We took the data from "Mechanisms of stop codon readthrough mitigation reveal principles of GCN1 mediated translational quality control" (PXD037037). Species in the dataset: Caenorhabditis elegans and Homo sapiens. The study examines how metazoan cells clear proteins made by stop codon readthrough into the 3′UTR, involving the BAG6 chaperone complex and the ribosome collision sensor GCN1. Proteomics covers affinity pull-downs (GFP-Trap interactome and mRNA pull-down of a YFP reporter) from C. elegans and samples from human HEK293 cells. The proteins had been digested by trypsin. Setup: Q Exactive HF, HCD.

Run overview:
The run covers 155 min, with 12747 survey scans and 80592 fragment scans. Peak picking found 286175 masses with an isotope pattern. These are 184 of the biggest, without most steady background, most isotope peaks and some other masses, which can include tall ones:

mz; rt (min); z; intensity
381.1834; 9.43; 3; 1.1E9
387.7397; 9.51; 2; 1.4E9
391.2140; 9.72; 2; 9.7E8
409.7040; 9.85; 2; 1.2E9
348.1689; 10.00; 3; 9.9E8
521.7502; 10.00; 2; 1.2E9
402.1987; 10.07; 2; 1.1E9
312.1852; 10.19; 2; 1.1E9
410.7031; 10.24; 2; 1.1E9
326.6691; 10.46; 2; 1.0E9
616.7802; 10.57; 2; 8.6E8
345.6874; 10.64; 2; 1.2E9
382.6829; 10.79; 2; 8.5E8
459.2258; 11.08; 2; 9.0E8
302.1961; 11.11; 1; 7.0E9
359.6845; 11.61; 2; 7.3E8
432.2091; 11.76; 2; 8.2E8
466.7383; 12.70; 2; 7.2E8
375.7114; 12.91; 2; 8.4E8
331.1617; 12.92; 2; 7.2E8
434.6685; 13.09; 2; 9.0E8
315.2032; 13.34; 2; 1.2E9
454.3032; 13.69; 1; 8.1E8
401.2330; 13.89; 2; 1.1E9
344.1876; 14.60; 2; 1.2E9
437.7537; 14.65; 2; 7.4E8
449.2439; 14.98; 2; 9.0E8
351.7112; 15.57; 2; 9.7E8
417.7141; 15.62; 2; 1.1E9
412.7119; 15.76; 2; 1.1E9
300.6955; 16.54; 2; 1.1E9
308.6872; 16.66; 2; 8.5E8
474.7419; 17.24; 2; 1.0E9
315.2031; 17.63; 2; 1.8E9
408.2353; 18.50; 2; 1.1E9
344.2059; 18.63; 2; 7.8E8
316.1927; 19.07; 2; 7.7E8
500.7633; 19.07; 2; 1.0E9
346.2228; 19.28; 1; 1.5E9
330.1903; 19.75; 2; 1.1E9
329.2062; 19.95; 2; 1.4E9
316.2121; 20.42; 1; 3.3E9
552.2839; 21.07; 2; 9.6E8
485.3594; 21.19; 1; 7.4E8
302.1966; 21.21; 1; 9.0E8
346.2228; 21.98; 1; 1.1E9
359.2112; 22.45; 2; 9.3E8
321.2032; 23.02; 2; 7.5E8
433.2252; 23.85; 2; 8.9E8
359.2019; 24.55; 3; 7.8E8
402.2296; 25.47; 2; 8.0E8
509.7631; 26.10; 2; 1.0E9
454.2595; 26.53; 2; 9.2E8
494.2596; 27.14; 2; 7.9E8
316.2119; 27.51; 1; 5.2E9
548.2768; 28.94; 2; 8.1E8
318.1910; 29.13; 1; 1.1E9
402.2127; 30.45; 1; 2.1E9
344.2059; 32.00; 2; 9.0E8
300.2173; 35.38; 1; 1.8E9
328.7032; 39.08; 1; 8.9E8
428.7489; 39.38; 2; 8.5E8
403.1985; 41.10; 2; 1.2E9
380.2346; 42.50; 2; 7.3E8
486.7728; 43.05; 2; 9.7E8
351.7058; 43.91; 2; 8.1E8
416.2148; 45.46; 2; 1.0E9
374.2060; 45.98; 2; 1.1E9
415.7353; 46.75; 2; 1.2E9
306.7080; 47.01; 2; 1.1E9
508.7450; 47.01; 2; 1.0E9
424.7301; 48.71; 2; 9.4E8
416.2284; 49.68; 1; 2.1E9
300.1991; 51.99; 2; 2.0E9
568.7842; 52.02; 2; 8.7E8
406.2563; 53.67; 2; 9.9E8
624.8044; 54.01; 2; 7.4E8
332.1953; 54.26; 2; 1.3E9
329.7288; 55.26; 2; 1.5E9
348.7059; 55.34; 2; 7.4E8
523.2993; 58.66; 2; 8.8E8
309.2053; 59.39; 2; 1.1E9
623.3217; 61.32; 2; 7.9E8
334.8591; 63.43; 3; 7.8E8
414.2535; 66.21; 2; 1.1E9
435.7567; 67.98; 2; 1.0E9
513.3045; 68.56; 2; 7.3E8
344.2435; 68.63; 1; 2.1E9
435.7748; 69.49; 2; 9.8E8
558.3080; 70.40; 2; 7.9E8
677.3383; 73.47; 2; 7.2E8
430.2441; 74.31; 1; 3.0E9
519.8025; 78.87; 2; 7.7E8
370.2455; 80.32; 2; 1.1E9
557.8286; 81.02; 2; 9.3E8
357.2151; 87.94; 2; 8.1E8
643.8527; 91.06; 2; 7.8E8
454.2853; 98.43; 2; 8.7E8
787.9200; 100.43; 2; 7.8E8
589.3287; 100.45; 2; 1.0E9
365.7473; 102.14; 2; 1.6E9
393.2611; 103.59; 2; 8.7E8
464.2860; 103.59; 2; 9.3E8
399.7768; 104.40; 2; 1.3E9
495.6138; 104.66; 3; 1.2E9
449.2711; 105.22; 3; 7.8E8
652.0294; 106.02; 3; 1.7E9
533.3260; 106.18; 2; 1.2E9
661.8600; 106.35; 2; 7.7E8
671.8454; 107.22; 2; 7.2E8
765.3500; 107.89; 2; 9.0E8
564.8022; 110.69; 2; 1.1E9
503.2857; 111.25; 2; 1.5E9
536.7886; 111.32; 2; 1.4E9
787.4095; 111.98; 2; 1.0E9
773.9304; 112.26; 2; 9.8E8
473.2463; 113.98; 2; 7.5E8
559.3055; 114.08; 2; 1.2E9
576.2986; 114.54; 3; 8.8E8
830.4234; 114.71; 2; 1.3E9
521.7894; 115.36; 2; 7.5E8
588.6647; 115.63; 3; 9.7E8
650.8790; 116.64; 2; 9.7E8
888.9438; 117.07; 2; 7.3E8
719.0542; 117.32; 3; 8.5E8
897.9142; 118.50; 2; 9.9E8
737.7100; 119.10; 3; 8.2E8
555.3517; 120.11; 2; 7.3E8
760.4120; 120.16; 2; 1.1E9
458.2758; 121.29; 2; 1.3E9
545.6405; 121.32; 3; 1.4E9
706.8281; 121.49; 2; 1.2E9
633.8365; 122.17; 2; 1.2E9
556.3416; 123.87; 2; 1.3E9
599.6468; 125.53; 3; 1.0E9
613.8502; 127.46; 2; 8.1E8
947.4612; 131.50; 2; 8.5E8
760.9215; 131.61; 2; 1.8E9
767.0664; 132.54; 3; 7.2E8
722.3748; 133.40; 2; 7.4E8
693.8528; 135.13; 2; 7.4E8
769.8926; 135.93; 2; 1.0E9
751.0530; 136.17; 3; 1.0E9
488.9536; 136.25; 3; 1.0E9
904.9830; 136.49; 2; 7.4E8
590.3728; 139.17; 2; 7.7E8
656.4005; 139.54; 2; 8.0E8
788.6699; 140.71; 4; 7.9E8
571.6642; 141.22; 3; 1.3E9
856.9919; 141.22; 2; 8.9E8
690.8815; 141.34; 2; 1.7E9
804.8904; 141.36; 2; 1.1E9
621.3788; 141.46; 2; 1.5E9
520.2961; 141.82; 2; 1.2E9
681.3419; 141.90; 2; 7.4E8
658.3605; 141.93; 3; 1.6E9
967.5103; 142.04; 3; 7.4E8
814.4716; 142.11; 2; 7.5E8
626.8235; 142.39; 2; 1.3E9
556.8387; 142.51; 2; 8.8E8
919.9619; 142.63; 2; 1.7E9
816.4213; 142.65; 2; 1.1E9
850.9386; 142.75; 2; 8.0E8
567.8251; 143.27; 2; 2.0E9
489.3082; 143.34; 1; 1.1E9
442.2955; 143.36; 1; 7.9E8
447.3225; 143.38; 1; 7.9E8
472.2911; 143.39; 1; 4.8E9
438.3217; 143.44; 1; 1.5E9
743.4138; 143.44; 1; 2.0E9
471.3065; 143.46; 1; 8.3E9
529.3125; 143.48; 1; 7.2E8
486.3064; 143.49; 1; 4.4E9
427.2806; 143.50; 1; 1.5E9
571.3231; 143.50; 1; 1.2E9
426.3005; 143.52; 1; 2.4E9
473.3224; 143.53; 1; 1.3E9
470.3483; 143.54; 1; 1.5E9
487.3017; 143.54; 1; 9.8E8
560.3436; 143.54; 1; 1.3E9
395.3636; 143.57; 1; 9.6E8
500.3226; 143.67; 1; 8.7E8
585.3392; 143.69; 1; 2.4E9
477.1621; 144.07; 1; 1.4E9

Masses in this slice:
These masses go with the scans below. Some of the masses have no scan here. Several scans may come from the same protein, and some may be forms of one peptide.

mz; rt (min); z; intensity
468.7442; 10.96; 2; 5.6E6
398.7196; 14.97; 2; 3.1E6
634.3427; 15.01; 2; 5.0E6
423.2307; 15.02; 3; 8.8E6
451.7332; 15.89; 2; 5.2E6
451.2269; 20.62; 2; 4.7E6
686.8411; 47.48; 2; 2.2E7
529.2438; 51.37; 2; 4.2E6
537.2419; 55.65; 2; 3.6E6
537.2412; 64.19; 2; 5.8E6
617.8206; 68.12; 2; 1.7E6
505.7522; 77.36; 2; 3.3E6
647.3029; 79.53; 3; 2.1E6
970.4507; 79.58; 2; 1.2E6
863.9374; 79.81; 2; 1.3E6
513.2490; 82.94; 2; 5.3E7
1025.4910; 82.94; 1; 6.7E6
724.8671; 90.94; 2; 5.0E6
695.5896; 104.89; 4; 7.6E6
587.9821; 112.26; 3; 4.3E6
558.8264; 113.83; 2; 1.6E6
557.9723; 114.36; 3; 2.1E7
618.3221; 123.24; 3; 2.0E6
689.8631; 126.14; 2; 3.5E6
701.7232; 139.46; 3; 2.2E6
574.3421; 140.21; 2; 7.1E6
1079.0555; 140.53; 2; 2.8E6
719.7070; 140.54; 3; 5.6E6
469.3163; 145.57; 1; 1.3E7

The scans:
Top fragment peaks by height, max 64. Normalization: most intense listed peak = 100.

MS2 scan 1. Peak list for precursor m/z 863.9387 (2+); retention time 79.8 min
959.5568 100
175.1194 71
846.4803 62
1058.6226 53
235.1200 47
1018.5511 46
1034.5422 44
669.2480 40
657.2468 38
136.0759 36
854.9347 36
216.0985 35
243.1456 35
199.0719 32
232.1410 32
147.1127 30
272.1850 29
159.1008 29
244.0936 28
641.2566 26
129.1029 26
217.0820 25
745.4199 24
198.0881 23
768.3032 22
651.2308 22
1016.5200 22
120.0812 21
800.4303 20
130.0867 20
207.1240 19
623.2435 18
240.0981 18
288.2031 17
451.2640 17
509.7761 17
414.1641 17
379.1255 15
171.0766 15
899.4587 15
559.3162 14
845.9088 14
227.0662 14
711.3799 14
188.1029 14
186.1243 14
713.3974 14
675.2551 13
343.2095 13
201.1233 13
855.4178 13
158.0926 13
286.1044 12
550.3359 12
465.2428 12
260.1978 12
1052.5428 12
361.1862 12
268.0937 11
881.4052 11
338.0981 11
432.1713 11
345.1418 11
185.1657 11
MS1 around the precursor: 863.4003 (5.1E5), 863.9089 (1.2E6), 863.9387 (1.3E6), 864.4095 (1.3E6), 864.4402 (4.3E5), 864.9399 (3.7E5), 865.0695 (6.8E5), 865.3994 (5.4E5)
Proposed peptide: ETEDGHVITSVVVEGR (99%)
From: Uncharacterized protein byn-1 (byn-1, Q20932)
Interpreted peaks: 158.0926 y1-NH3+, 175.1194 y1+, 232.1410 y2+, 361.1862 y3+, 451.2640 internal-HVIT, 559.3162 y5+, 641.2566 a6+, 651.2308 b6-H2O+, 669.2480 b6+, 745.4199 y7+, 768.3032 b7+, 846.4803 y8+, 854.9347 precursor-H2O++, 855.4178 precursor-NH3++, 881.4052 b8+, 959.5568 y9+, 1058.6226 y10+

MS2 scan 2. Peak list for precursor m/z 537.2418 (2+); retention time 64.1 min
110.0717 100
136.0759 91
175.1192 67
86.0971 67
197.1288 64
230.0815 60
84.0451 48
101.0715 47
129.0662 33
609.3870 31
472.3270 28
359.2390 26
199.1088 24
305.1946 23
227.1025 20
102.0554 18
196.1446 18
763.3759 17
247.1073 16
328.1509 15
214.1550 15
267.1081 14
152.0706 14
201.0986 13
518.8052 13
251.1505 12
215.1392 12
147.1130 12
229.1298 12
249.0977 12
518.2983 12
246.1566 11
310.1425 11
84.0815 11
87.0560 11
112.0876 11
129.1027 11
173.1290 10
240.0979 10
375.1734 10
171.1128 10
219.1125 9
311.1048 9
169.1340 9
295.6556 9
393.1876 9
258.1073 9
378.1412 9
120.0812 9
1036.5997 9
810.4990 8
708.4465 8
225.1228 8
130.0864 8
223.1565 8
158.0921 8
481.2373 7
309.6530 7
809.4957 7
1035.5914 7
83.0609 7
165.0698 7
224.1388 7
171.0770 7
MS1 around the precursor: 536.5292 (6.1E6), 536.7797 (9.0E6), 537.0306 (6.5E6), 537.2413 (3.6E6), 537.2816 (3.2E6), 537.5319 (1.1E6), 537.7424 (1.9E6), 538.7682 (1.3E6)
Proposed peptide: no reliable match

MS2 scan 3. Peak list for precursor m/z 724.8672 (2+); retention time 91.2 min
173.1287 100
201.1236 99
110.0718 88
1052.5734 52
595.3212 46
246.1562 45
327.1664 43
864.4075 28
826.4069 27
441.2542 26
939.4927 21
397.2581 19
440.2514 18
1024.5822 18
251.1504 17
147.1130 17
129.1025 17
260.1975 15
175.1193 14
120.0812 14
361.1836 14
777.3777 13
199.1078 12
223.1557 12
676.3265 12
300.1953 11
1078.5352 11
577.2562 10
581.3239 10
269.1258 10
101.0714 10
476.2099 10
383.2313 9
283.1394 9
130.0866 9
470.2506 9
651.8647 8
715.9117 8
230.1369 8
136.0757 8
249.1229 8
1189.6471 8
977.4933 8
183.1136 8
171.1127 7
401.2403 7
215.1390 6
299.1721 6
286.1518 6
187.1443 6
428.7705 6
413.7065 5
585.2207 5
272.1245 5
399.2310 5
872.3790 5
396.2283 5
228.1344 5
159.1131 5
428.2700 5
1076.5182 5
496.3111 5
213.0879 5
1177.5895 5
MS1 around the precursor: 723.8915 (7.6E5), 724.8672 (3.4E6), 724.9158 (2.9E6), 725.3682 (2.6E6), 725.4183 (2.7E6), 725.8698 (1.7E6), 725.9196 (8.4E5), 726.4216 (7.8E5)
Proposed peptide: none found

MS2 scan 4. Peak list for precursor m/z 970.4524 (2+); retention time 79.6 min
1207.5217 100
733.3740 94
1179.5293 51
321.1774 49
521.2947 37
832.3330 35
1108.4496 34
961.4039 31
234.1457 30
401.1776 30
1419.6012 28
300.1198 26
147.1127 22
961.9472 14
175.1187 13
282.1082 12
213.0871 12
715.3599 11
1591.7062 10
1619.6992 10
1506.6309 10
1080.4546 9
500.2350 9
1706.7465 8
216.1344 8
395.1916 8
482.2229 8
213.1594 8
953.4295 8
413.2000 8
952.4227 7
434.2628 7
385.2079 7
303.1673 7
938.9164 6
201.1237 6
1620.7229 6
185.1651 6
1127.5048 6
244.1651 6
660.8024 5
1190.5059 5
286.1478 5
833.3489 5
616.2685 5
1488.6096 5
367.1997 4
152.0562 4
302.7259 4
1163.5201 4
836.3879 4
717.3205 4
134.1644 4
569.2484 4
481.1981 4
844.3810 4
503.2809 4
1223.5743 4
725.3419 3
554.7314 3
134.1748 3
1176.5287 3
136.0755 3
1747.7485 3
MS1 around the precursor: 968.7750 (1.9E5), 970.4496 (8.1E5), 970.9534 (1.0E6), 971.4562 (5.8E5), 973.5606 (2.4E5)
Proposed peptide: REDSQTDEFVPDSLSSK (99%)
From: Uncharacterized protein byn-1 (byn-1, Q20932)
Interpreted peaks: 147.1127 y1+, 201.1237 internal-SL, 213.0871 internal-PD, 216.1344 y2-H2O+, 234.1457 y2+, 282.1082 internal-PDS-H2O, 286.1478 b2+, 300.1198 internal-PDS, 303.1673 y3-H2O+, 321.1774 y3+, 401.1776 b3+, 413.2000 internal-PDSL, 434.2628 y4+, 481.1981 b8++, 500.2350 internal-PDSLS, 503.2809 y5-H2O+, 521.2947 y5+, 554.7314 b9++, 616.2685 b5+, 715.3599 y7-H2O+, 717.3205 b6+, 733.3740 y7+, 832.3330 b7+, 961.4039 b8+, 961.9472 precursor-NH3++, 1080.4546 a9+, 1108.4496 b9+, 1179.5293 a10+, 1190.5059 b10-NH3+, 1207.5217 b10+, 1223.5743 y11+, 1419.6012 b12+, 1488.6096 b13-H2O+, 1506.6309 b13+, 1619.6992 b14+, 1706.7465 b15+

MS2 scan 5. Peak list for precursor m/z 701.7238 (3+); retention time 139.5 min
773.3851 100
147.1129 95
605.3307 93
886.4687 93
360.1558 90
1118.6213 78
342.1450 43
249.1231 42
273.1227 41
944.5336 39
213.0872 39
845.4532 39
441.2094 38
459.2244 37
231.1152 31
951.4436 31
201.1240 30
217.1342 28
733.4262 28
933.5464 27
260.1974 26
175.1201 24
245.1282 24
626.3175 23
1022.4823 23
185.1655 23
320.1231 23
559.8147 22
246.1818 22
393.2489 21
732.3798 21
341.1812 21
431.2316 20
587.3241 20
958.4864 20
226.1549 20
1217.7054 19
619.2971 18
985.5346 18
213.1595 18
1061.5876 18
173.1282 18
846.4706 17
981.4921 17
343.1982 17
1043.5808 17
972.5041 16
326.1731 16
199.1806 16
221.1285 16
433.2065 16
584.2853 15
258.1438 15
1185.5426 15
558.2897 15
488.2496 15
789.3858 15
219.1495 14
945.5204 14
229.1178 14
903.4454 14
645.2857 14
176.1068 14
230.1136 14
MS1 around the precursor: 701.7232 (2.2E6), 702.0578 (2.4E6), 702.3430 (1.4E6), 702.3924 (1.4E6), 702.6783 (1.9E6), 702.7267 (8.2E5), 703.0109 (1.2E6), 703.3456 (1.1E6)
Proposed peptide: KPDIDGFLVGGASLKPDFVK (99%)
From: Triosephosphate isomerase (tpi-1, Q10657)
Interpreted peaks: 147.1129 y1+, 226.1549 b2+, 246.1818 y2+, 320.1231 internal-DGF, 326.1731 internal-PDI, 341.1812 b3+, 360.1558 internal-PDF, 393.2489 y3+, 433.2065 internal-IDGF, 459.2244 internal-PDFV, 488.2496 internal-KPDF, 559.8147 y11++, 587.3241 y5-H2O+, 605.3307 y5+, 626.3175 b6+, 645.2857 internal-PDIDGF, 733.4262 y6+, 773.3851 b7+, 886.4687 b8+, 933.5464 y8+, 985.5346 b9+, 1043.5808 y10-H2O+, 1118.6213 y11+

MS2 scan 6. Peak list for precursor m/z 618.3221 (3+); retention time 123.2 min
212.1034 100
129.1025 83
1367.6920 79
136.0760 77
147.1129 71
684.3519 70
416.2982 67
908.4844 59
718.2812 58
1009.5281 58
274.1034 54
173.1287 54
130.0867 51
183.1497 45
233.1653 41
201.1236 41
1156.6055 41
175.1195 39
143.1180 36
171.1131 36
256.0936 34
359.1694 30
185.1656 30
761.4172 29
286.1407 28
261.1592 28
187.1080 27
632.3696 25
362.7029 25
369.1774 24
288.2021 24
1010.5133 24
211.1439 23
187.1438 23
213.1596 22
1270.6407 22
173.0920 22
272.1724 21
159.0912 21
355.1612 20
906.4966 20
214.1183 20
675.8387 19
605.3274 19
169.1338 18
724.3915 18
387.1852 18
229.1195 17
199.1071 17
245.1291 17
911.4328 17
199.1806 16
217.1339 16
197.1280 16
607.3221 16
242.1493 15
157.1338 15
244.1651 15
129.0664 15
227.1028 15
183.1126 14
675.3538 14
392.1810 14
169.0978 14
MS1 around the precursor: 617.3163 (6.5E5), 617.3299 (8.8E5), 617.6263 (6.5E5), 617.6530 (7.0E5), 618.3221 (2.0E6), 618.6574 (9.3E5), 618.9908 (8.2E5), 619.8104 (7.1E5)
Proposed peptide: LGDTVPNFTFETDLRK (99%)
From: Thioredoxin domain-containing protein (prdx-6, Q8MXT1)
Interpreted peaks: 129.1025 y1-H2O+, 130.0867 y1-NH3+, 143.1180 a2+, 147.1129 y1+, 171.1131 b2+, 256.0936 internal-GDT-H2O, 274.1034 internal-GDT, 286.1407 b3+, 359.1694 internal-PNF, 369.1774 b4-H2O+, 387.1852 b4+, 416.2982 y3+, 632.3696 y5+, 675.3538 y11-H2O++, 675.8387 y11-NH3++, 684.3519 y11++, 761.4172 y6+, 908.4844 y7+, 1009.5281 y8+, 1156.6055 y9+, 1270.6407 y10+, 1367.6920 y11+

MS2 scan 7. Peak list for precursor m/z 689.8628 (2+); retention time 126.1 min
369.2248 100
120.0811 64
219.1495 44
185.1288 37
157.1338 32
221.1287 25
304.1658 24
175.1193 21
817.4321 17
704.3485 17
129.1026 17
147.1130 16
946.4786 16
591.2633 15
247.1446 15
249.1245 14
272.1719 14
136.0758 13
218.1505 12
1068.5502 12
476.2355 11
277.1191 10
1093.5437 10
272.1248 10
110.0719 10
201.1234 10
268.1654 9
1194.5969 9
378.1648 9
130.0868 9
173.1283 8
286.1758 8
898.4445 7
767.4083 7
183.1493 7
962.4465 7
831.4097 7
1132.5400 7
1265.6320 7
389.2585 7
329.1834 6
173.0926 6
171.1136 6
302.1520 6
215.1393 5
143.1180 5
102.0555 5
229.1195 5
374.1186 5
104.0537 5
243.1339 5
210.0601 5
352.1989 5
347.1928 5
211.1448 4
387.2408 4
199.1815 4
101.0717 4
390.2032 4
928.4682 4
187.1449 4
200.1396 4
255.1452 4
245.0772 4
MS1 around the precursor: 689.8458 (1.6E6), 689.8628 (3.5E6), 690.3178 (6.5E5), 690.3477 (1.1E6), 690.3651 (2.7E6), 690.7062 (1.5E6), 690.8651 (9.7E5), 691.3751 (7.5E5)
Proposed peptide: IATFELLDEEAK (99%)
From: FAD/NAD(P)-binding domain-containing protein (sqrd-1, O62133)
Interpreted peaks: 102.0555 imm(E), 120.0811 imm(F), 129.1026 y1-H2O+, 130.0868 y1-NH3+, 147.1130 y1+, 157.1338 a2+, 185.1288 b2+, 200.1396 y2-H2O+, 201.1234 y2-NH3+, 218.1505 y2+, 268.1654 b3-H2O+, 286.1758 b3+, 329.1834 y3-H2O+, 347.1928 y3+, 374.1186 internal-DEE, 378.1648 internal-TFE, 390.2032 internal-FEL, 476.2355 y4+, 591.2633 y5+, 704.3485 y6+, 817.4321 y7+, 928.4682 y8-H2O+, 946.4786 y8+, 1093.5437 y9+, 1194.5969 y10+, 1265.6320 y11+

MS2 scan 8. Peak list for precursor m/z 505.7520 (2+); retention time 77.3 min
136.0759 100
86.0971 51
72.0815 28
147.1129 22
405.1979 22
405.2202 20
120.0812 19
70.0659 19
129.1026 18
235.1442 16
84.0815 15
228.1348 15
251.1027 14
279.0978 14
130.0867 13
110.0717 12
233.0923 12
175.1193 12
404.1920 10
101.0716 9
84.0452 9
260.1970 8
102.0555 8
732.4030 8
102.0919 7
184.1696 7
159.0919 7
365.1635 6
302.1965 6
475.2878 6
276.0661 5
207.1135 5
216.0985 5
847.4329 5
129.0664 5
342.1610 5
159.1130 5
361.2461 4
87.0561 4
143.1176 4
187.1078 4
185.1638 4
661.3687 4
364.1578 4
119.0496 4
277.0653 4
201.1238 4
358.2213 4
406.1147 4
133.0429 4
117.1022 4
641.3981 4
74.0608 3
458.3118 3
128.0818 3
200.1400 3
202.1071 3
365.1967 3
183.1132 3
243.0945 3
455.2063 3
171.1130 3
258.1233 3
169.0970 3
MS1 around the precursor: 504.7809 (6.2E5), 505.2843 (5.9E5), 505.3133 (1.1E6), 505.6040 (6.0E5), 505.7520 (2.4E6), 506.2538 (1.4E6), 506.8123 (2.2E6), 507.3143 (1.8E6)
Proposed peptide: YDAWNTLK (99%)
From: Delta(3),Delta(2)-enoyl-CoA isomerase (ech-4, Q09603)
Interpreted peaks: 74.0608 imm(T), 84.0815 imm(K-NH3), 86.0971 imm(L/I), 87.0561 imm(N), 129.1026 y1-H2O+, 130.0867 y1-NH3+, 136.0759 imm(Y), 147.1129 y1+, 159.0919 imm(W), 251.1027 a2+, 260.1970 y2+, 279.0978 b2+, 361.2461 y3+, 475.2878 y4+, 661.3687 y5+, 732.4030 y6+, 847.4329 y7+

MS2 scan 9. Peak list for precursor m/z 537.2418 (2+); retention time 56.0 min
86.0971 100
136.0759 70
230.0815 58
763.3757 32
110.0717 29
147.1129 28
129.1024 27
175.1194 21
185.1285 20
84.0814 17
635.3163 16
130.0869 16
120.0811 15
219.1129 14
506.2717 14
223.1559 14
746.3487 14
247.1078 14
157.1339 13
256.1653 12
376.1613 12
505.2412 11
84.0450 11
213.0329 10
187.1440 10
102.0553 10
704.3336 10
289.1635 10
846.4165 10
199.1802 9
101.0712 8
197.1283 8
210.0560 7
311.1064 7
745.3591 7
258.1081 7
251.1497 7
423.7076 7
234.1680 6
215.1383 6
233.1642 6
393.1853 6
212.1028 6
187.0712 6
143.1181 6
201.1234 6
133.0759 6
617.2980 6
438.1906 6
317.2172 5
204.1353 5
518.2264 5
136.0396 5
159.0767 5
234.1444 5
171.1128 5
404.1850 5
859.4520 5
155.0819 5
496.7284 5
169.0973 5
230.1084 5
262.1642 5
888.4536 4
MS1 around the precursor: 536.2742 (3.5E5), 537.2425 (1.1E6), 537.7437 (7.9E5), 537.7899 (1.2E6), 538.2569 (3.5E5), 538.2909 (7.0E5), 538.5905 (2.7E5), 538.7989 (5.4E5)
Proposed peptide: YM[Oxidation]QEIW[Dioxidation]R (90%)
From: Large ribosomal subunit protein eL15 (rpl-15, P91374)
Interpreted peaks: 84.0450 imm(E-H2O), 86.0971 imm(L/I), 101.0712 imm(Q), 102.0553 imm(E), 136.0759 imm(Y), 175.1194 y1+, 247.1078 b2-CH4SO+, 311.1064 b2+, 376.1613 y2-NH3+, 393.1853 y2+, 505.2412 precursor-CH4SO++, 506.2717 y3+, 518.2264 internal-M[Oxidation]QEI, 617.2980 b5-CH4SO+, 635.3163 y4+, 745.3591 y5-H2O+, 746.3487 y5-NH3+, 763.3757 y5+, 846.4165 y6-CH4SO+

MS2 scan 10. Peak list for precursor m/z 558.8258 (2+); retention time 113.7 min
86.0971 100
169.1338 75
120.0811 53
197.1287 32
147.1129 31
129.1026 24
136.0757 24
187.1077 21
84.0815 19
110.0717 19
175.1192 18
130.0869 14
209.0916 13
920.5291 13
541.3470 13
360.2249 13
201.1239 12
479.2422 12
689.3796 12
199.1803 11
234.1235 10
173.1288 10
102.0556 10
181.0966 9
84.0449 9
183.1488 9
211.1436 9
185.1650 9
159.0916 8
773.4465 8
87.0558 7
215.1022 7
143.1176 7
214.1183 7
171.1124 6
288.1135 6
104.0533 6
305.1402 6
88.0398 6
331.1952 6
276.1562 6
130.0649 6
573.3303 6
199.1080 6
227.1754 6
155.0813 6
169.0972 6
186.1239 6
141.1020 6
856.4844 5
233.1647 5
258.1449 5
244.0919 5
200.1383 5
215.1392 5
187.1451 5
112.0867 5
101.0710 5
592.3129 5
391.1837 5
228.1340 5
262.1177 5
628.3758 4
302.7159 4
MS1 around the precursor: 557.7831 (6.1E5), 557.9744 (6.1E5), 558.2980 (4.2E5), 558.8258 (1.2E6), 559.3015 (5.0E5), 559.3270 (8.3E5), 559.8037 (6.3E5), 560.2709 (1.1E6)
Proposed peptide: PVFSINVNVK (99%)
From: L-dopachrome isomerase (mif-1, Q9U228)
Interpreted peaks: 84.0815 imm(K-NH3), 86.0971 imm(L/I), 87.0558 imm(N), 120.0811 imm(F), 129.1026 y1-H2O+, 130.0869 y1-NH3+, 147.1129 y1+, 169.1338 a2+, 173.1288 internal-SI-CO, 186.1239 internal-NV-CO, 197.1287 b2+, 200.1383 internal-IN-CO, 201.1239 internal-SI, 214.1183 internal-NV, 228.1340 internal-IN, 360.2249 y3+, 573.3303 y5+, 773.4465 y7+, 920.5291 y8+

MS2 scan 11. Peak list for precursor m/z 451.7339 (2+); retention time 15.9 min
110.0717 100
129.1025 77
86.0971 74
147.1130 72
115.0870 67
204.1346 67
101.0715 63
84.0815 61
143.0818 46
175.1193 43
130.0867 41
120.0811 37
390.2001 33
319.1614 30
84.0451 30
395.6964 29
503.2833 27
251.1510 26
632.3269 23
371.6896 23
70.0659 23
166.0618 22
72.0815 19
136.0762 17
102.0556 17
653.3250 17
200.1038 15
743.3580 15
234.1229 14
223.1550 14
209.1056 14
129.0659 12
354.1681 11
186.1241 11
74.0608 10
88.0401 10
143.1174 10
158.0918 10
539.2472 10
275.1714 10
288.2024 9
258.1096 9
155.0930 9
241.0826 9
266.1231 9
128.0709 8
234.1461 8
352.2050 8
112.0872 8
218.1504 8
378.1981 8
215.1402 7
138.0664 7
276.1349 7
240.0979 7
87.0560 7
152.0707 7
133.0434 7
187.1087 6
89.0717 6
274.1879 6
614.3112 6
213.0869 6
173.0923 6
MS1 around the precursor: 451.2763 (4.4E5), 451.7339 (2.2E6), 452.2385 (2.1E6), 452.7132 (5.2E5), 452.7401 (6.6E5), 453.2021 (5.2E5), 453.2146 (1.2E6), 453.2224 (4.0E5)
Proposed peptide: AAQELAN[Deamidated]GK (99%)
From: Trifunctional enzyme subunit alpha, mitochondrial (ech-1.2, Q9GYT0)
Interpreted peaks: 84.0451 imm(E-H2O), 84.0815 imm(K-NH3), 86.0971 imm(L/I), 101.0715 imm(Q), 102.0556 imm(E), 115.0870 a2+, 129.1025 y1-H2O+, 130.0867 y1-NH3+, 143.0818 b2+, 147.1130 y1+, 186.1241 y2-H2O+, 187.1087 y2-NH3+, 204.1346 y2+, 319.1614 y3+, 371.6896 y7-H2O++, 390.2001 y4+, 503.2833 y5+, 614.3112 y6-H2O+, 632.3269 y6+, 743.3580 y7-NH3+

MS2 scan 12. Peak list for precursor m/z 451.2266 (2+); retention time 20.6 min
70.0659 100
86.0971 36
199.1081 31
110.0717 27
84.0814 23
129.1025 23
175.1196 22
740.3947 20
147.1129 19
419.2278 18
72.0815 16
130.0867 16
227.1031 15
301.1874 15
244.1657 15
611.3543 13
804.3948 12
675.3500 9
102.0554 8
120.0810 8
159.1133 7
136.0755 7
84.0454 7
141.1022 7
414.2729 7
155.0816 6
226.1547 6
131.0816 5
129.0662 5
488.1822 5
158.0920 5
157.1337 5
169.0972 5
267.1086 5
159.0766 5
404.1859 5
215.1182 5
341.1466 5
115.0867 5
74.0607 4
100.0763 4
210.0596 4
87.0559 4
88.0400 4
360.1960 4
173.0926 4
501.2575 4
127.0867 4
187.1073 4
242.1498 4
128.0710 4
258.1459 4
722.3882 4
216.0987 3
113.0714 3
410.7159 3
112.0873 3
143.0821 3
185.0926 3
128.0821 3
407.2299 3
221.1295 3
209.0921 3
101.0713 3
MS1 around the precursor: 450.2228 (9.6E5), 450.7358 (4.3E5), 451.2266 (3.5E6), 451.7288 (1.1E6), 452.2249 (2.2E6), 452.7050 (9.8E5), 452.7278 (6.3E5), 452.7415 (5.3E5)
Proposed peptide: PENM[Oxidation]LGPK (99%)
From: Probable fumarate hydratase, mitochondrial (fum-1, O17214)
Interpreted peaks: 70.0659 imm(P), 84.0454 imm(E-H2O), 84.0814 imm(K-NH3), 86.0971 imm(L/I), 87.0559 imm(N), 102.0554 imm(E), 127.0867 internal-GP-CO, 129.1025 y1-H2O+, 130.0867 y1-NH3+, 147.1129 y1+, 155.0816 internal-GP, 199.1081 a2+, 209.0921 b2-H2O+, 226.1547 y2-H2O+, 227.1031 b2+, 244.1657 y2+, 301.1874 y3+, 341.1466 b3+, 414.2729 y4+, 419.2278 precursor-CH4SO++, 488.1822 b4+, 611.3543 y6-CH4SO+, 675.3500 y6+, 740.3947 y7-CH4SO+, 804.3948 y7+

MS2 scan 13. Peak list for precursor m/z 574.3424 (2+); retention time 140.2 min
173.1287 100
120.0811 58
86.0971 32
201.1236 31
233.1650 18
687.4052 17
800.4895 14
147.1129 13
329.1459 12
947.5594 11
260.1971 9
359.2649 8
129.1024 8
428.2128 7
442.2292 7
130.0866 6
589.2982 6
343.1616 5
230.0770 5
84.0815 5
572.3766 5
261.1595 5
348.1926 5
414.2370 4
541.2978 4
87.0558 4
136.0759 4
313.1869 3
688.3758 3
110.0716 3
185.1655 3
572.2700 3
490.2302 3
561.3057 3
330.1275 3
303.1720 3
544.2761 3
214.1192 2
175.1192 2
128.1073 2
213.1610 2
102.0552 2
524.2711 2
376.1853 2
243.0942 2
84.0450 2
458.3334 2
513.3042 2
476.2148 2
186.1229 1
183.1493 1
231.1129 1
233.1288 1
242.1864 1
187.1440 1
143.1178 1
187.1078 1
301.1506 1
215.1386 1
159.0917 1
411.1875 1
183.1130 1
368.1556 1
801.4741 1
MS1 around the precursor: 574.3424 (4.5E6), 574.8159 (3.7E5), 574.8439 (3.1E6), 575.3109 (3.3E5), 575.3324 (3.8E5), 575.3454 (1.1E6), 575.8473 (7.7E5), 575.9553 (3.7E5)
Proposed peptide: SLFLDNVVLK (99%)
From: Trifunctional enzyme subunit alpha, mitochondrial (ech-1.2, Q9GYT0)
Interpreted peaks: 84.0815 imm(K-NH3), 86.0971 imm(L/I), 87.0558 imm(N), 120.0811 imm(F), 129.1024 y1-H2O+, 130.0866 y1-NH3+, 147.1129 y1+, 173.1287 a2+, 183.1130 b2-H2O+, 185.1655 internal-VL-CO, 186.1229 internal-NV-CO, 201.1236 b2+, 213.1610 internal-VL, 214.1192 internal-NV, 230.0770 internal-DN, 233.1650 internal-LF-CO, 242.1864 y2-H2O+, 260.1971 y2+, 261.1595 internal-LF, 313.1869 internal-NVV, 329.1459 internal-DNV, 343.1616 internal-LDN, 348.1926 b3+, 359.2649 y3+, 376.1853 internal-FLD, 428.2128 internal-DNVV, 442.2292 internal-LDNV, 458.3334 y4+, 490.2302 internal-FLDN, 572.3766 y5+, 687.4052 y6+, 800.4895 y7+, 947.5594 y8+

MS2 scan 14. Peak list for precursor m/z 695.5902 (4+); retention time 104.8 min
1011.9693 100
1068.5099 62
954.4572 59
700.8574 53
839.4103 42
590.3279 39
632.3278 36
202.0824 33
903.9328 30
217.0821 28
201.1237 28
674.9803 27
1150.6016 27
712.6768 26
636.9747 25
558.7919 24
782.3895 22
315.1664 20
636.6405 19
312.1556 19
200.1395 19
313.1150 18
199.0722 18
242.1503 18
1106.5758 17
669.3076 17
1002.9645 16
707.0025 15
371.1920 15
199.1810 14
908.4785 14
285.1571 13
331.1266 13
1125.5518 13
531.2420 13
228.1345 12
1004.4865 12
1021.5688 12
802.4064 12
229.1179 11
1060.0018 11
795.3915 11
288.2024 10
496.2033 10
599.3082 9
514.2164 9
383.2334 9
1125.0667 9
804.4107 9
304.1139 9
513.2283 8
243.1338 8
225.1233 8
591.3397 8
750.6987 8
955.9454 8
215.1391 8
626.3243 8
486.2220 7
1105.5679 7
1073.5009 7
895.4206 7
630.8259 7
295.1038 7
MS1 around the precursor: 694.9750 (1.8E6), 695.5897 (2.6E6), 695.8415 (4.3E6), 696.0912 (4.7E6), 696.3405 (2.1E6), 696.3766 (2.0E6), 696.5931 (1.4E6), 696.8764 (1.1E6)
Proposed peptide: LSESNLLDTENYHFASRPDTQVSR (99%)
From: Dihydropyrimidine dehydrogenase [NADP(+)] (dpyd-1, Q18164)
Interpreted peaks: 199.0722 internal-SE-H2O, 200.1395 internal-NL-CO, 201.1237 b2+, 202.0824 internal-SN, 217.0821 internal-SE, 228.1345 internal-NL, 229.1179 internal-LD, 304.1139 internal-SES, 312.1556 b3-H2O+, 313.1150 internal-ESN-H2O, 315.1664 internal-SNL, 331.1266 internal-ESN, 513.2283 b5-H2O+, 514.2164 b5-NH3+, 531.2420 b5+, 558.7919 y10++, 590.3279 y5+, 632.3278 y11++, 636.6405 y16+++, 636.9747 y16+++ isotope, 674.9803 y17+++, 700.8574 y12++, 712.6768 y18+++, 782.3895 y13++, 802.4064 y7+, 839.4103 y14++, 895.4206 y15-NH3++, 903.9328 y15++, 954.4572 y16++, 1002.9645 y17-H2O++, 1011.9693 y17++, 1060.0018 y18-NH3++, 1068.5099 y18++
Probable second peptide in the scan: IQELLEQYEVK/2 at m/z 696.38, with 242.1503 b2+, 371.1920 b3+, 795.3915 y6+, 908.4785 y7+, 1150.6016 y9+

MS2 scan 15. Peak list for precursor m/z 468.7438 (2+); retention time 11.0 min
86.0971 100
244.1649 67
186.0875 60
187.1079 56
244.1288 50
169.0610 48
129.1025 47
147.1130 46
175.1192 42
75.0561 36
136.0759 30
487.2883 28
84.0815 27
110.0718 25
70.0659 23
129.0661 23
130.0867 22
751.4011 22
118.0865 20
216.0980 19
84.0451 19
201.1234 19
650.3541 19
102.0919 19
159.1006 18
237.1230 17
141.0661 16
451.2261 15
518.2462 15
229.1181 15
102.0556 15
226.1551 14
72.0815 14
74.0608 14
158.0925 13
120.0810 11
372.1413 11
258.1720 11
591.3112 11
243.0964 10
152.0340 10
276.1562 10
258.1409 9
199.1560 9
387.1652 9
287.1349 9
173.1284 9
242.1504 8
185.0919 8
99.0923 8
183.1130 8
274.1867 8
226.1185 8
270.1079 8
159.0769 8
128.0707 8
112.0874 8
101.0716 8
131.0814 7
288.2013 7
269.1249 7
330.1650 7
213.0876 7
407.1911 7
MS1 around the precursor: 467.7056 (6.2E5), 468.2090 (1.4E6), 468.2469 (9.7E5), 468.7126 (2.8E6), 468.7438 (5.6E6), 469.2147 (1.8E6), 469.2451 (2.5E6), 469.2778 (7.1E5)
Proposed peptide: GQTYGK[Carboxymethyl]PK (75%)
From: Large ribosomal subunit protein eL15 (rpl-15, P91374), if the peptide is right
Interpreted peaks: 70.0659 imm(P), 74.0608 imm(T), 84.0451 imm(Q-NH3), 84.0815 imm(K-NH3), 101.0716 imm(Q), 129.1025 y1-H2O+, 130.0867 y1-NH3+, 136.0759 imm(Y), 147.1130 y1+, 158.0925 a2+, 169.0610 b2-NH3+, 186.0875 b2+, 226.1551 y2-H2O+, 244.1649 y2+, 269.1249 b3-H2O+, 270.1079 b3-NH3+, 287.1349 b3+, 407.1911 internal-YGK[Carboxymethyl], 487.2883 y4+, 650.3541 y5+, 751.4011 y6+

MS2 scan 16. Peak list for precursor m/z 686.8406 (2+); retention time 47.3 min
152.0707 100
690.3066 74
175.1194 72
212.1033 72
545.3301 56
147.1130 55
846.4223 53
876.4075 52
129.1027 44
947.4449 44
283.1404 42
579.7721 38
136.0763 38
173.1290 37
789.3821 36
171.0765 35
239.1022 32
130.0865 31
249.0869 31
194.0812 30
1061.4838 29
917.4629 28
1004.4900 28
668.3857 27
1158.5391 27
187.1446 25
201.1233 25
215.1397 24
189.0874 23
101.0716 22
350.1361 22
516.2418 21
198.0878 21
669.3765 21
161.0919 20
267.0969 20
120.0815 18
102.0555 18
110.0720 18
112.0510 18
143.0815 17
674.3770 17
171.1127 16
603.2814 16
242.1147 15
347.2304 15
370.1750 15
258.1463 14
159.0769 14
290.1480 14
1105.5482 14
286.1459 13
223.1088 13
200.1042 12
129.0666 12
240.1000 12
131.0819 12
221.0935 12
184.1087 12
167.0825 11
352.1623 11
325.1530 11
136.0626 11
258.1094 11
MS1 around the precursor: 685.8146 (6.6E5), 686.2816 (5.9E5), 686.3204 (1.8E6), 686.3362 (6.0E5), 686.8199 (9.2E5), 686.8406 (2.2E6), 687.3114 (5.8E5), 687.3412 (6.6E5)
Proposed peptide: LTPNASVSSPEDR (99%)
From: Trifunctional enzyme subunit alpha, mitochondrial (ech-1.2, Q9GYT0)
Interpreted peaks: 102.0555 imm(E), 175.1194 y1+, 187.1446 a2+, 215.1397 b2+, 258.1463 internal-ASV, 283.1404 internal-PNA, 290.1480 y2+, 370.1750 internal-PNAS, 516.2418 y4+, 579.7721 y11++, 690.3066 y6+, 789.3821 y7+, 876.4075 y8+, 947.4449 y9+, 1061.4838 y10+, 1158.5391 y11+

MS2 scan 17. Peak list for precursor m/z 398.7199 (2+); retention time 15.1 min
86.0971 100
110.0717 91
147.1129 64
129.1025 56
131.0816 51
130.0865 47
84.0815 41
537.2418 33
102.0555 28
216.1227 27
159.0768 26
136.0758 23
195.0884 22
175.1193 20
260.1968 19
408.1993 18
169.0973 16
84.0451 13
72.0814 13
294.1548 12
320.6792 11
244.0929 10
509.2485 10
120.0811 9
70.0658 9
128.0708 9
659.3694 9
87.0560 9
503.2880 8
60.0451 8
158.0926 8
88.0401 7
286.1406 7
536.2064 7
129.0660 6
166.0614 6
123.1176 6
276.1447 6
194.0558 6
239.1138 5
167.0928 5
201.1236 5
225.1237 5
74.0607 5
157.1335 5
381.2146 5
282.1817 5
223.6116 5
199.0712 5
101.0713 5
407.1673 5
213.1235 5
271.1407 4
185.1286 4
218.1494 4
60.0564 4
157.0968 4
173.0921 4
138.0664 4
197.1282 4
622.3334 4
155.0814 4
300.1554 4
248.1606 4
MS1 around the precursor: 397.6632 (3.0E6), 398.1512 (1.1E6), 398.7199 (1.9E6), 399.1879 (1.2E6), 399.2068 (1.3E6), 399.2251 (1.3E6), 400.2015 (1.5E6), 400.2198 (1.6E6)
Proposed peptide: HGVNELK (98%)
From: Large ribosomal subunit protein eL15 (rpl-15, P91374)
Interpreted peaks: 72.0814 imm(V), 84.0451 imm(E-H2O), 84.0815 imm(K-NH3), 86.0971 imm(L/I), 87.0560 imm(N), 102.0555 imm(E), 110.0717 imm(H), 129.1025 y1-H2O+, 130.0865 y1-NH3+, 147.1129 y1+, 157.0968 internal-GV, 167.0928 a2+, 195.0884 b2+, 244.0929 internal-NE, 260.1968 y2+, 271.1407 internal-GVN, 276.1447 b3-H2O+, 294.1548 b3+, 408.1993 b4+, 503.2880 y4+, 509.2485 a5+, 537.2418 b5+, 659.3694 y6+

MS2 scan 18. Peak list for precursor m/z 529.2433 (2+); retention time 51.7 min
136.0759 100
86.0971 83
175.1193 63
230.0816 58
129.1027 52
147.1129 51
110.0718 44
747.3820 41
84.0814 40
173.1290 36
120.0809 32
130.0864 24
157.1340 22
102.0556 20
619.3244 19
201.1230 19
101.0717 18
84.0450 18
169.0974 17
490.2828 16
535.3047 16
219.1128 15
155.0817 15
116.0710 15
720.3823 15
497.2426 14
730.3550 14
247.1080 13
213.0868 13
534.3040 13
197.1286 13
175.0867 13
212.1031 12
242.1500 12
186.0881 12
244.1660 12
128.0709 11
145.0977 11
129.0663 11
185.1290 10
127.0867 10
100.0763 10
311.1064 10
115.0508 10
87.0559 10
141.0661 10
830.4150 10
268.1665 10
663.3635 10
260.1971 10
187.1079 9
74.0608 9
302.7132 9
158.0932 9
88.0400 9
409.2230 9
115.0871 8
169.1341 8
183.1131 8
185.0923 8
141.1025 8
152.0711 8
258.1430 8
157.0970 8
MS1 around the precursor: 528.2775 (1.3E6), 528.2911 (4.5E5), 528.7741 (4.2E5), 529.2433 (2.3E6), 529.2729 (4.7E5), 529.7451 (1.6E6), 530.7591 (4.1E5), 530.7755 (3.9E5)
Compared with scan 9, the neutral mass is about 16.00 Da lighter. The peaks in common include that scan's b2+ and y1+. Moved by the same mass: that scan's y3+ to 490.2828, y4+ to 619.3244, y5+ to 747.3820.
Proposed peptide: YM[Oxidation]QEIW[Oxidation]R (65%)
From: Large ribosomal subunit protein eL15 (rpl-15, P91374), if the peptide is right
Interpreted peaks: 84.0450 imm(E-H2O), 86.0971 imm(L/I), 101.0717 imm(Q), 102.0556 imm(E), 136.0759 imm(Y), 158.0932 y1-NH3+, 175.1193 y1+, 247.1080 b2-CH4SO+, 311.1064 b2+, 490.2828 y3+, 497.2426 precursor-CH4SO++, 619.3244 y4+, 730.3550 y5-NH3+, 747.3820 y5+, 830.4150 y6-CH4SO+

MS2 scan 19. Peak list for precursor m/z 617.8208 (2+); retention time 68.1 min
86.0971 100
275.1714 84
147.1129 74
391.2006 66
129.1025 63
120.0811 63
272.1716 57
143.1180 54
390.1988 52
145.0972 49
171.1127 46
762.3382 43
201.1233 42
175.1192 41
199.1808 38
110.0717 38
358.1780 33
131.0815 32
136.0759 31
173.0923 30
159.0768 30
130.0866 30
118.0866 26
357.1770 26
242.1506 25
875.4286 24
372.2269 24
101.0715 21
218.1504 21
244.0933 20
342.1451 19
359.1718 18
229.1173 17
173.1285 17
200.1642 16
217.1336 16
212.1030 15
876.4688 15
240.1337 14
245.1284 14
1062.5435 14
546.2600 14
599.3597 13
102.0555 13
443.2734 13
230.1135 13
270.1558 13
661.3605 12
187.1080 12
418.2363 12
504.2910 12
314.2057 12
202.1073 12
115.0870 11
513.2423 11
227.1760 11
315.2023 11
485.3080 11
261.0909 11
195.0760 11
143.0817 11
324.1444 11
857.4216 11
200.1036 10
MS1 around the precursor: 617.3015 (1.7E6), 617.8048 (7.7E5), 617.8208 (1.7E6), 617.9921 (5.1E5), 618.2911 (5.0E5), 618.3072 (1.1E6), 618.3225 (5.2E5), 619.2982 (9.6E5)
Proposed peptide: TAGEYEVLGPAK (99%)
From: Uncharacterized protein (C09F9.1, O62058)
Interpreted peaks: 86.0971 imm(L/I), 102.0555 imm(E), 129.1025 y1-H2O+, 130.0866 y1-NH3+, 136.0759 imm(Y), 145.0972 a2+, 147.1129 y1+, 173.0923 b2+, 201.1233 y2-NH3+, 212.1030 b3-H2O+, 218.1504 y2+, 230.1135 b3+, 315.2023 y3+, 372.2269 y4+, 485.3080 y5+, 1062.5435 y10+

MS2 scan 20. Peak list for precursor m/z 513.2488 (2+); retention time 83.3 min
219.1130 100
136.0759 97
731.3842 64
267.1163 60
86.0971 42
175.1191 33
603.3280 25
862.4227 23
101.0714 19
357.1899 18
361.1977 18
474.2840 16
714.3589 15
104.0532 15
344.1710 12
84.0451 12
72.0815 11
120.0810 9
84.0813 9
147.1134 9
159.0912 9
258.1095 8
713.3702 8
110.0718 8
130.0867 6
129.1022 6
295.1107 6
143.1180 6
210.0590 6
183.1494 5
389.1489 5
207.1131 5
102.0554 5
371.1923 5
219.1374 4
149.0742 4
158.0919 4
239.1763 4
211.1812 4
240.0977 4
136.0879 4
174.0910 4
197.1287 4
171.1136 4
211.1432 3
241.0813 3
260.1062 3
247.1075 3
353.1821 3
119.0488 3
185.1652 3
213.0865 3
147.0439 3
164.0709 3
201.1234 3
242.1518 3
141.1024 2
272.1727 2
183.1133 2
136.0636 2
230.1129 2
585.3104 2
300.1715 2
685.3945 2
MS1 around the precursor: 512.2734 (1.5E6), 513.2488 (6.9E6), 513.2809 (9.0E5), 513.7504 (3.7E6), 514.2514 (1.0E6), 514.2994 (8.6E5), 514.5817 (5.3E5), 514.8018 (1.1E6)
Proposed peptide: YMQEIWR (99%)
From: Large ribosomal subunit protein eL15 (rpl-15, P91374)
Interpreted peaks: 84.0451 imm(E-H2O), 86.0971 imm(L/I), 101.0714 imm(Q), 102.0554 imm(E), 104.0532 imm(M), 136.0759 imm(Y), 158.0919 y1-NH3+, 159.0912 imm(W), 175.1191 y1+, 230.1129 internal-QE-CO, 240.0977 internal-QE-H2O, 258.1095 internal-QE, 260.1062 internal-MQ, 267.1163 a2+, 295.1107 b2+, 300.1715 internal-IW, 344.1710 y2-NH3+, 353.1821 internal-QEI-H2O, 357.1899 y5-H2O++, 361.1977 y2+, 371.1923 internal-QEI, 389.1489 internal-MQE, 474.2840 y3+, 585.3104 y4-H2O+, 603.3280 y4+, 713.3702 y5-H2O+, 714.3589 y5-NH3+, 731.3842 y5+, 862.4227 y6+

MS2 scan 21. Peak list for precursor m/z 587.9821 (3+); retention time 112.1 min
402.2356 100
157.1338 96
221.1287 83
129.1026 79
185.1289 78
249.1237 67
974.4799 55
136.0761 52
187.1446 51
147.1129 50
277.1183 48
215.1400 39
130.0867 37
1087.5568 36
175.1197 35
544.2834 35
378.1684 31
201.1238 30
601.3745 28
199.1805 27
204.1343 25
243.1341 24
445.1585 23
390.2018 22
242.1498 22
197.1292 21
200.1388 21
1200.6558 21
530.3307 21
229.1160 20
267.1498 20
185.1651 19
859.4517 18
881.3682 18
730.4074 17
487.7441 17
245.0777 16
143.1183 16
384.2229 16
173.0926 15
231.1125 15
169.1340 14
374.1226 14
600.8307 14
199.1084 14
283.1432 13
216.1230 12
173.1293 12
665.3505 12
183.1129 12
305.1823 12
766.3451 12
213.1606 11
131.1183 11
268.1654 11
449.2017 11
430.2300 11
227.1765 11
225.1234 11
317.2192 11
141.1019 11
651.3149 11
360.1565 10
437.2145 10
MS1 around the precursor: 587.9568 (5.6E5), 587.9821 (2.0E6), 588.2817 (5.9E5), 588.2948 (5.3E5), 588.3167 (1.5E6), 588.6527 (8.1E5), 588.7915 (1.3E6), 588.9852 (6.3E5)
Relative to scan 7, the neutral mass is about 383.21 Da heavier. Shared peaks include scan 7's b2+ and y1+. Moved by the same mass: that scan's y3+ to 730.4074 (y7+ here), y4+ to 859.4517 (y8+ here), y5+ to 974.4799 (y9+ here), y6+ to 1087.5568 (y10+ here), y7+ to 1200.6558 (y11+ here).
Proposed peptide: IATFELLDEEAKPTGK (99%)
From: FAD/NAD(P)-binding domain-containing protein (sqrd-1, O62133)
Interpreted peaks: 129.1026 y1-H2O+, 130.0867 y1-NH3+, 147.1129 y1+, 157.1338 a2+, 173.0926 internal-AT, 185.1289 b2+, 199.1084 internal-PT, 199.1805 internal-LL-CO, 200.1388 internal-AK, 204.1343 y2+, 215.1400 internal-EL-CO, 221.1287 internal-TF-CO, 225.1234 internal-EL-H2O, 227.1765 internal-LL, 231.1125 internal-TF-H2O, 243.1341 internal-EL, 245.0777 internal-DE, 249.1237 internal-TF, 268.1654 b3-H2O+, 277.1183 internal-FE, 305.1823 y3+, 360.1565 internal-TFE-H2O, 374.1226 internal-DEE, 378.1684 internal-TFE, 384.2229 y4-H2O+, 390.2018 internal-FEL, 402.2356 y4+, 430.2300 y8++, 445.1585 internal-DEEA, 449.2017 internal-ATFE, 487.7441 y9++, 530.3307 y5+, 544.2834 y10++, 600.8307 y11++, 665.3505 y12++, 730.4074 y7+, 859.4517 y8+, 974.4799 y9+, 1087.5568 y10+, 1200.6558 y11+

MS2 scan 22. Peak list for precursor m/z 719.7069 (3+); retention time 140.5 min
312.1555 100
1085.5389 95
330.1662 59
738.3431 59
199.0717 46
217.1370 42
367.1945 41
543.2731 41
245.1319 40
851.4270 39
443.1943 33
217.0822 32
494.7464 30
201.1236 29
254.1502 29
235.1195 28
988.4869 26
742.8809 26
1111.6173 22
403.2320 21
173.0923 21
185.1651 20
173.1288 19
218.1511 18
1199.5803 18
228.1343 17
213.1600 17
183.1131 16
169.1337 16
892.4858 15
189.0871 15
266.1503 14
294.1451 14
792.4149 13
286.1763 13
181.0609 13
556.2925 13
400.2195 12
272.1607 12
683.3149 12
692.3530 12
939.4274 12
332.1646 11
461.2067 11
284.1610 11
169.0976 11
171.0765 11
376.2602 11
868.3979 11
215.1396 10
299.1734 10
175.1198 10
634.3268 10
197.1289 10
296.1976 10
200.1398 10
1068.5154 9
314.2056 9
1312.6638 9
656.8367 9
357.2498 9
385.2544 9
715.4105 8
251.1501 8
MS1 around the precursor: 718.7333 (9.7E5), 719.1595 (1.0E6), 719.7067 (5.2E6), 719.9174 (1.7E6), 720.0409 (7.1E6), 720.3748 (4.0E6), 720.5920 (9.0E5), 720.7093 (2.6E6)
Proposed peptide: ESLMLVTALNPHIGYDNAAK (99%)
From: Probable fumarate hydratase, mitochondrial (fum-1, O17214)
Interpreted peaks: 173.0923 internal-TA, 185.1651 internal-LV-CO, 189.0871 a2+, 199.0717 b2-H2O+, 200.1398 y2-H2O+, 201.1236 y2-NH3+, 213.1600 internal-LV, 217.0822 b2+, 217.1370 internal-LM-CO, 218.1511 y2+, 228.1343 internal-LN, 235.1195 internal-PH, 245.1319 internal-LM, 251.1501 internal-HI, 272.1607 y3-NH3+, 286.1763 internal-TAL, 296.1976 internal-LVT-H2O, 299.1734 internal-ALN, 312.1555 b3-H2O+, 314.2056 internal-LVT, 330.1662 b3+, 332.1646 internal-SLM, 400.2195 internal-TALN, 403.2320 y4+, 443.1943 b4-H2O+, 461.2067 b4+, 494.7464 y9++, 543.2731 y10++, 656.8367 y12++, 683.3149 internal-PHIGYD, 692.3530 y13++, 738.3431 y7+, 742.8809 y14++, 792.4149 y15++, 851.4270 y8+, 988.4869 y9+, 1068.5154 y10-NH3+, 1085.5389 y10+, 1199.5803 y11+, 1312.6638 y12+

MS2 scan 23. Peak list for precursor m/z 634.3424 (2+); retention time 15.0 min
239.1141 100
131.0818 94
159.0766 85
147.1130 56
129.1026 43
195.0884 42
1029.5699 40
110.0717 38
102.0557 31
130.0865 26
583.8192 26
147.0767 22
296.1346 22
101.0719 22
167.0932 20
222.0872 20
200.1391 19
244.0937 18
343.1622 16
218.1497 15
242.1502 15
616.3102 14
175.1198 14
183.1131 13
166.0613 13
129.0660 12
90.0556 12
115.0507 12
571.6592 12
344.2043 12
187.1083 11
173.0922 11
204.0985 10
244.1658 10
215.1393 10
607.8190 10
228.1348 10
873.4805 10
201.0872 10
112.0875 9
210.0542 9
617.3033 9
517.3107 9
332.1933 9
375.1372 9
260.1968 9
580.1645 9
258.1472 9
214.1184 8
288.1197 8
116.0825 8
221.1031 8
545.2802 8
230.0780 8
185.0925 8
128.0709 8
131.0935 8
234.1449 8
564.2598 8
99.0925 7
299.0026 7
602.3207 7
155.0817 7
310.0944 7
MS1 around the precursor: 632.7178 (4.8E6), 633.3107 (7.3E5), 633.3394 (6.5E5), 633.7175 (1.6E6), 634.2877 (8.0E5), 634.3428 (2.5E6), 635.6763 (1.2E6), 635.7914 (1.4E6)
Proposed peptide: THGVNELK[Carbamidomethyl]NAK (90%)
From: Large ribosomal subunit protein eL15 (rpl-15, P91374)
Interpreted peaks: 102.0557 imm(E), 110.0717 imm(H), 129.1026 y1-H2O+, 130.0865 y1-NH3+, 147.1130 y1+, 200.1391 y2-H2O+, 218.1497 y2+, 221.1031 b2-H2O+, 239.1141 b2+, 296.1346 b3+, 332.1933 y3+, 343.1622 internal-VNE, 517.3107 y4+, 583.8192 y10++, 873.4805 y7+, 1029.5699 y9+

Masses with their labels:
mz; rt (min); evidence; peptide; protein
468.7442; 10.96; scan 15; GQTYGK[Carboxymethyl]PK (uncertain); rpl-15, if the peptide is right
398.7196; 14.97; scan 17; HGVNELK; rpl-15
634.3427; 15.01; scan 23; THGVNELK[Carbamidomethyl]NAK; rpl-15
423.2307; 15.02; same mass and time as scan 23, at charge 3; THGVNELK[Carbamidomethyl]NAK; rpl-15
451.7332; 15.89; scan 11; AAQELAN[Deamidated]GK; ech-1.2
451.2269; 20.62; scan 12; PENM[Oxidation]LGPK; fum-1
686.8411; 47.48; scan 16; LTPNASVSSPEDR; ech-1.2
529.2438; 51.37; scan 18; YM[Oxidation]QEIW[Oxidation]R (uncertain); rpl-15, if the peptide is right
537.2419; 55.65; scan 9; YM[Oxidation]QEIW[Dioxidation]R; rpl-15
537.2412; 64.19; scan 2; not assigned; -
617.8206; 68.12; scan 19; TAGEYEVLGPAK; C09F9.1
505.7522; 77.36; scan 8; YDAWNTLK; ech-4
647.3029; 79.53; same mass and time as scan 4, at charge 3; REDSQTDEFVPDSLSSK; byn-1
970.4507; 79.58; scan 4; REDSQTDEFVPDSLSSK; byn-1
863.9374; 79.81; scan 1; ETEDGHVITSVVVEGR; byn-1
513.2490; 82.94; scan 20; YMQEIWR; rpl-15
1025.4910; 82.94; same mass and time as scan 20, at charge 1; YMQEIWR; rpl-15
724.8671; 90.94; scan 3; not assigned; -
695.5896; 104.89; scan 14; LSESNLLDTENYHFASRPDTQVSR; dpyd-1
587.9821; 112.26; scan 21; IATFELLDEEAKPTGK; sqrd-1
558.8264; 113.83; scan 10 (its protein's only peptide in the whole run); PVFSINVNVK; mif-1 (rests on one peptide)
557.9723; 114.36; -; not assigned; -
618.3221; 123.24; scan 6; LGDTVPNFTFETDLRK; prdx-6
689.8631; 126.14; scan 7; IATFELLDEEAK; sqrd-1
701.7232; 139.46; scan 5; KPDIDGFLVGGASLKPDFVK; tpi-1
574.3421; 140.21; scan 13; SLFLDNVVLK; ech-1.2
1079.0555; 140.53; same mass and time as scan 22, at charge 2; ESLMLVTALNPHIGYDNAAK; fum-1
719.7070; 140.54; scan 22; ESLMLVTALNPHIGYDNAAK; fum-1
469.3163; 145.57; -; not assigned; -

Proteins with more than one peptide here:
- Scans 1 and 4: 2 peptides of Uncharacterized protein byn-1 (byn-1, Q20932). These scans cover residues 43-59 and 427-442 of its 449 residues.
- Scans 7 and 21: 2 peptides of FAD/NAD(P)-binding domain-containing protein (sqrd-1, O62133). These scans cover residues 289-304 of its 471 residues.
- Scans 9, 17, 20 and 23: 3 peptides of Large ribosomal subunit protein eL15 (rpl-15, P91374). These scans cover residues 6-12 and 86-96 of its 204 residues. Scans 15 and 18 may belong here too.
- Scans 11, 13 and 16: 3 peptides of Trifunctional enzyme subunit alpha, mitochondrial (ech-1.2, Q9GYT0). These scans cover residues 265-273, 294-303 and 679-691 of its 781 residues.
- Scans 12 and 22: 2 peptides of Probable fumarate hydratase, mitochondrial (fum-1, O17214). These scans cover residues 442-461 and 494-501 of its 501 residues.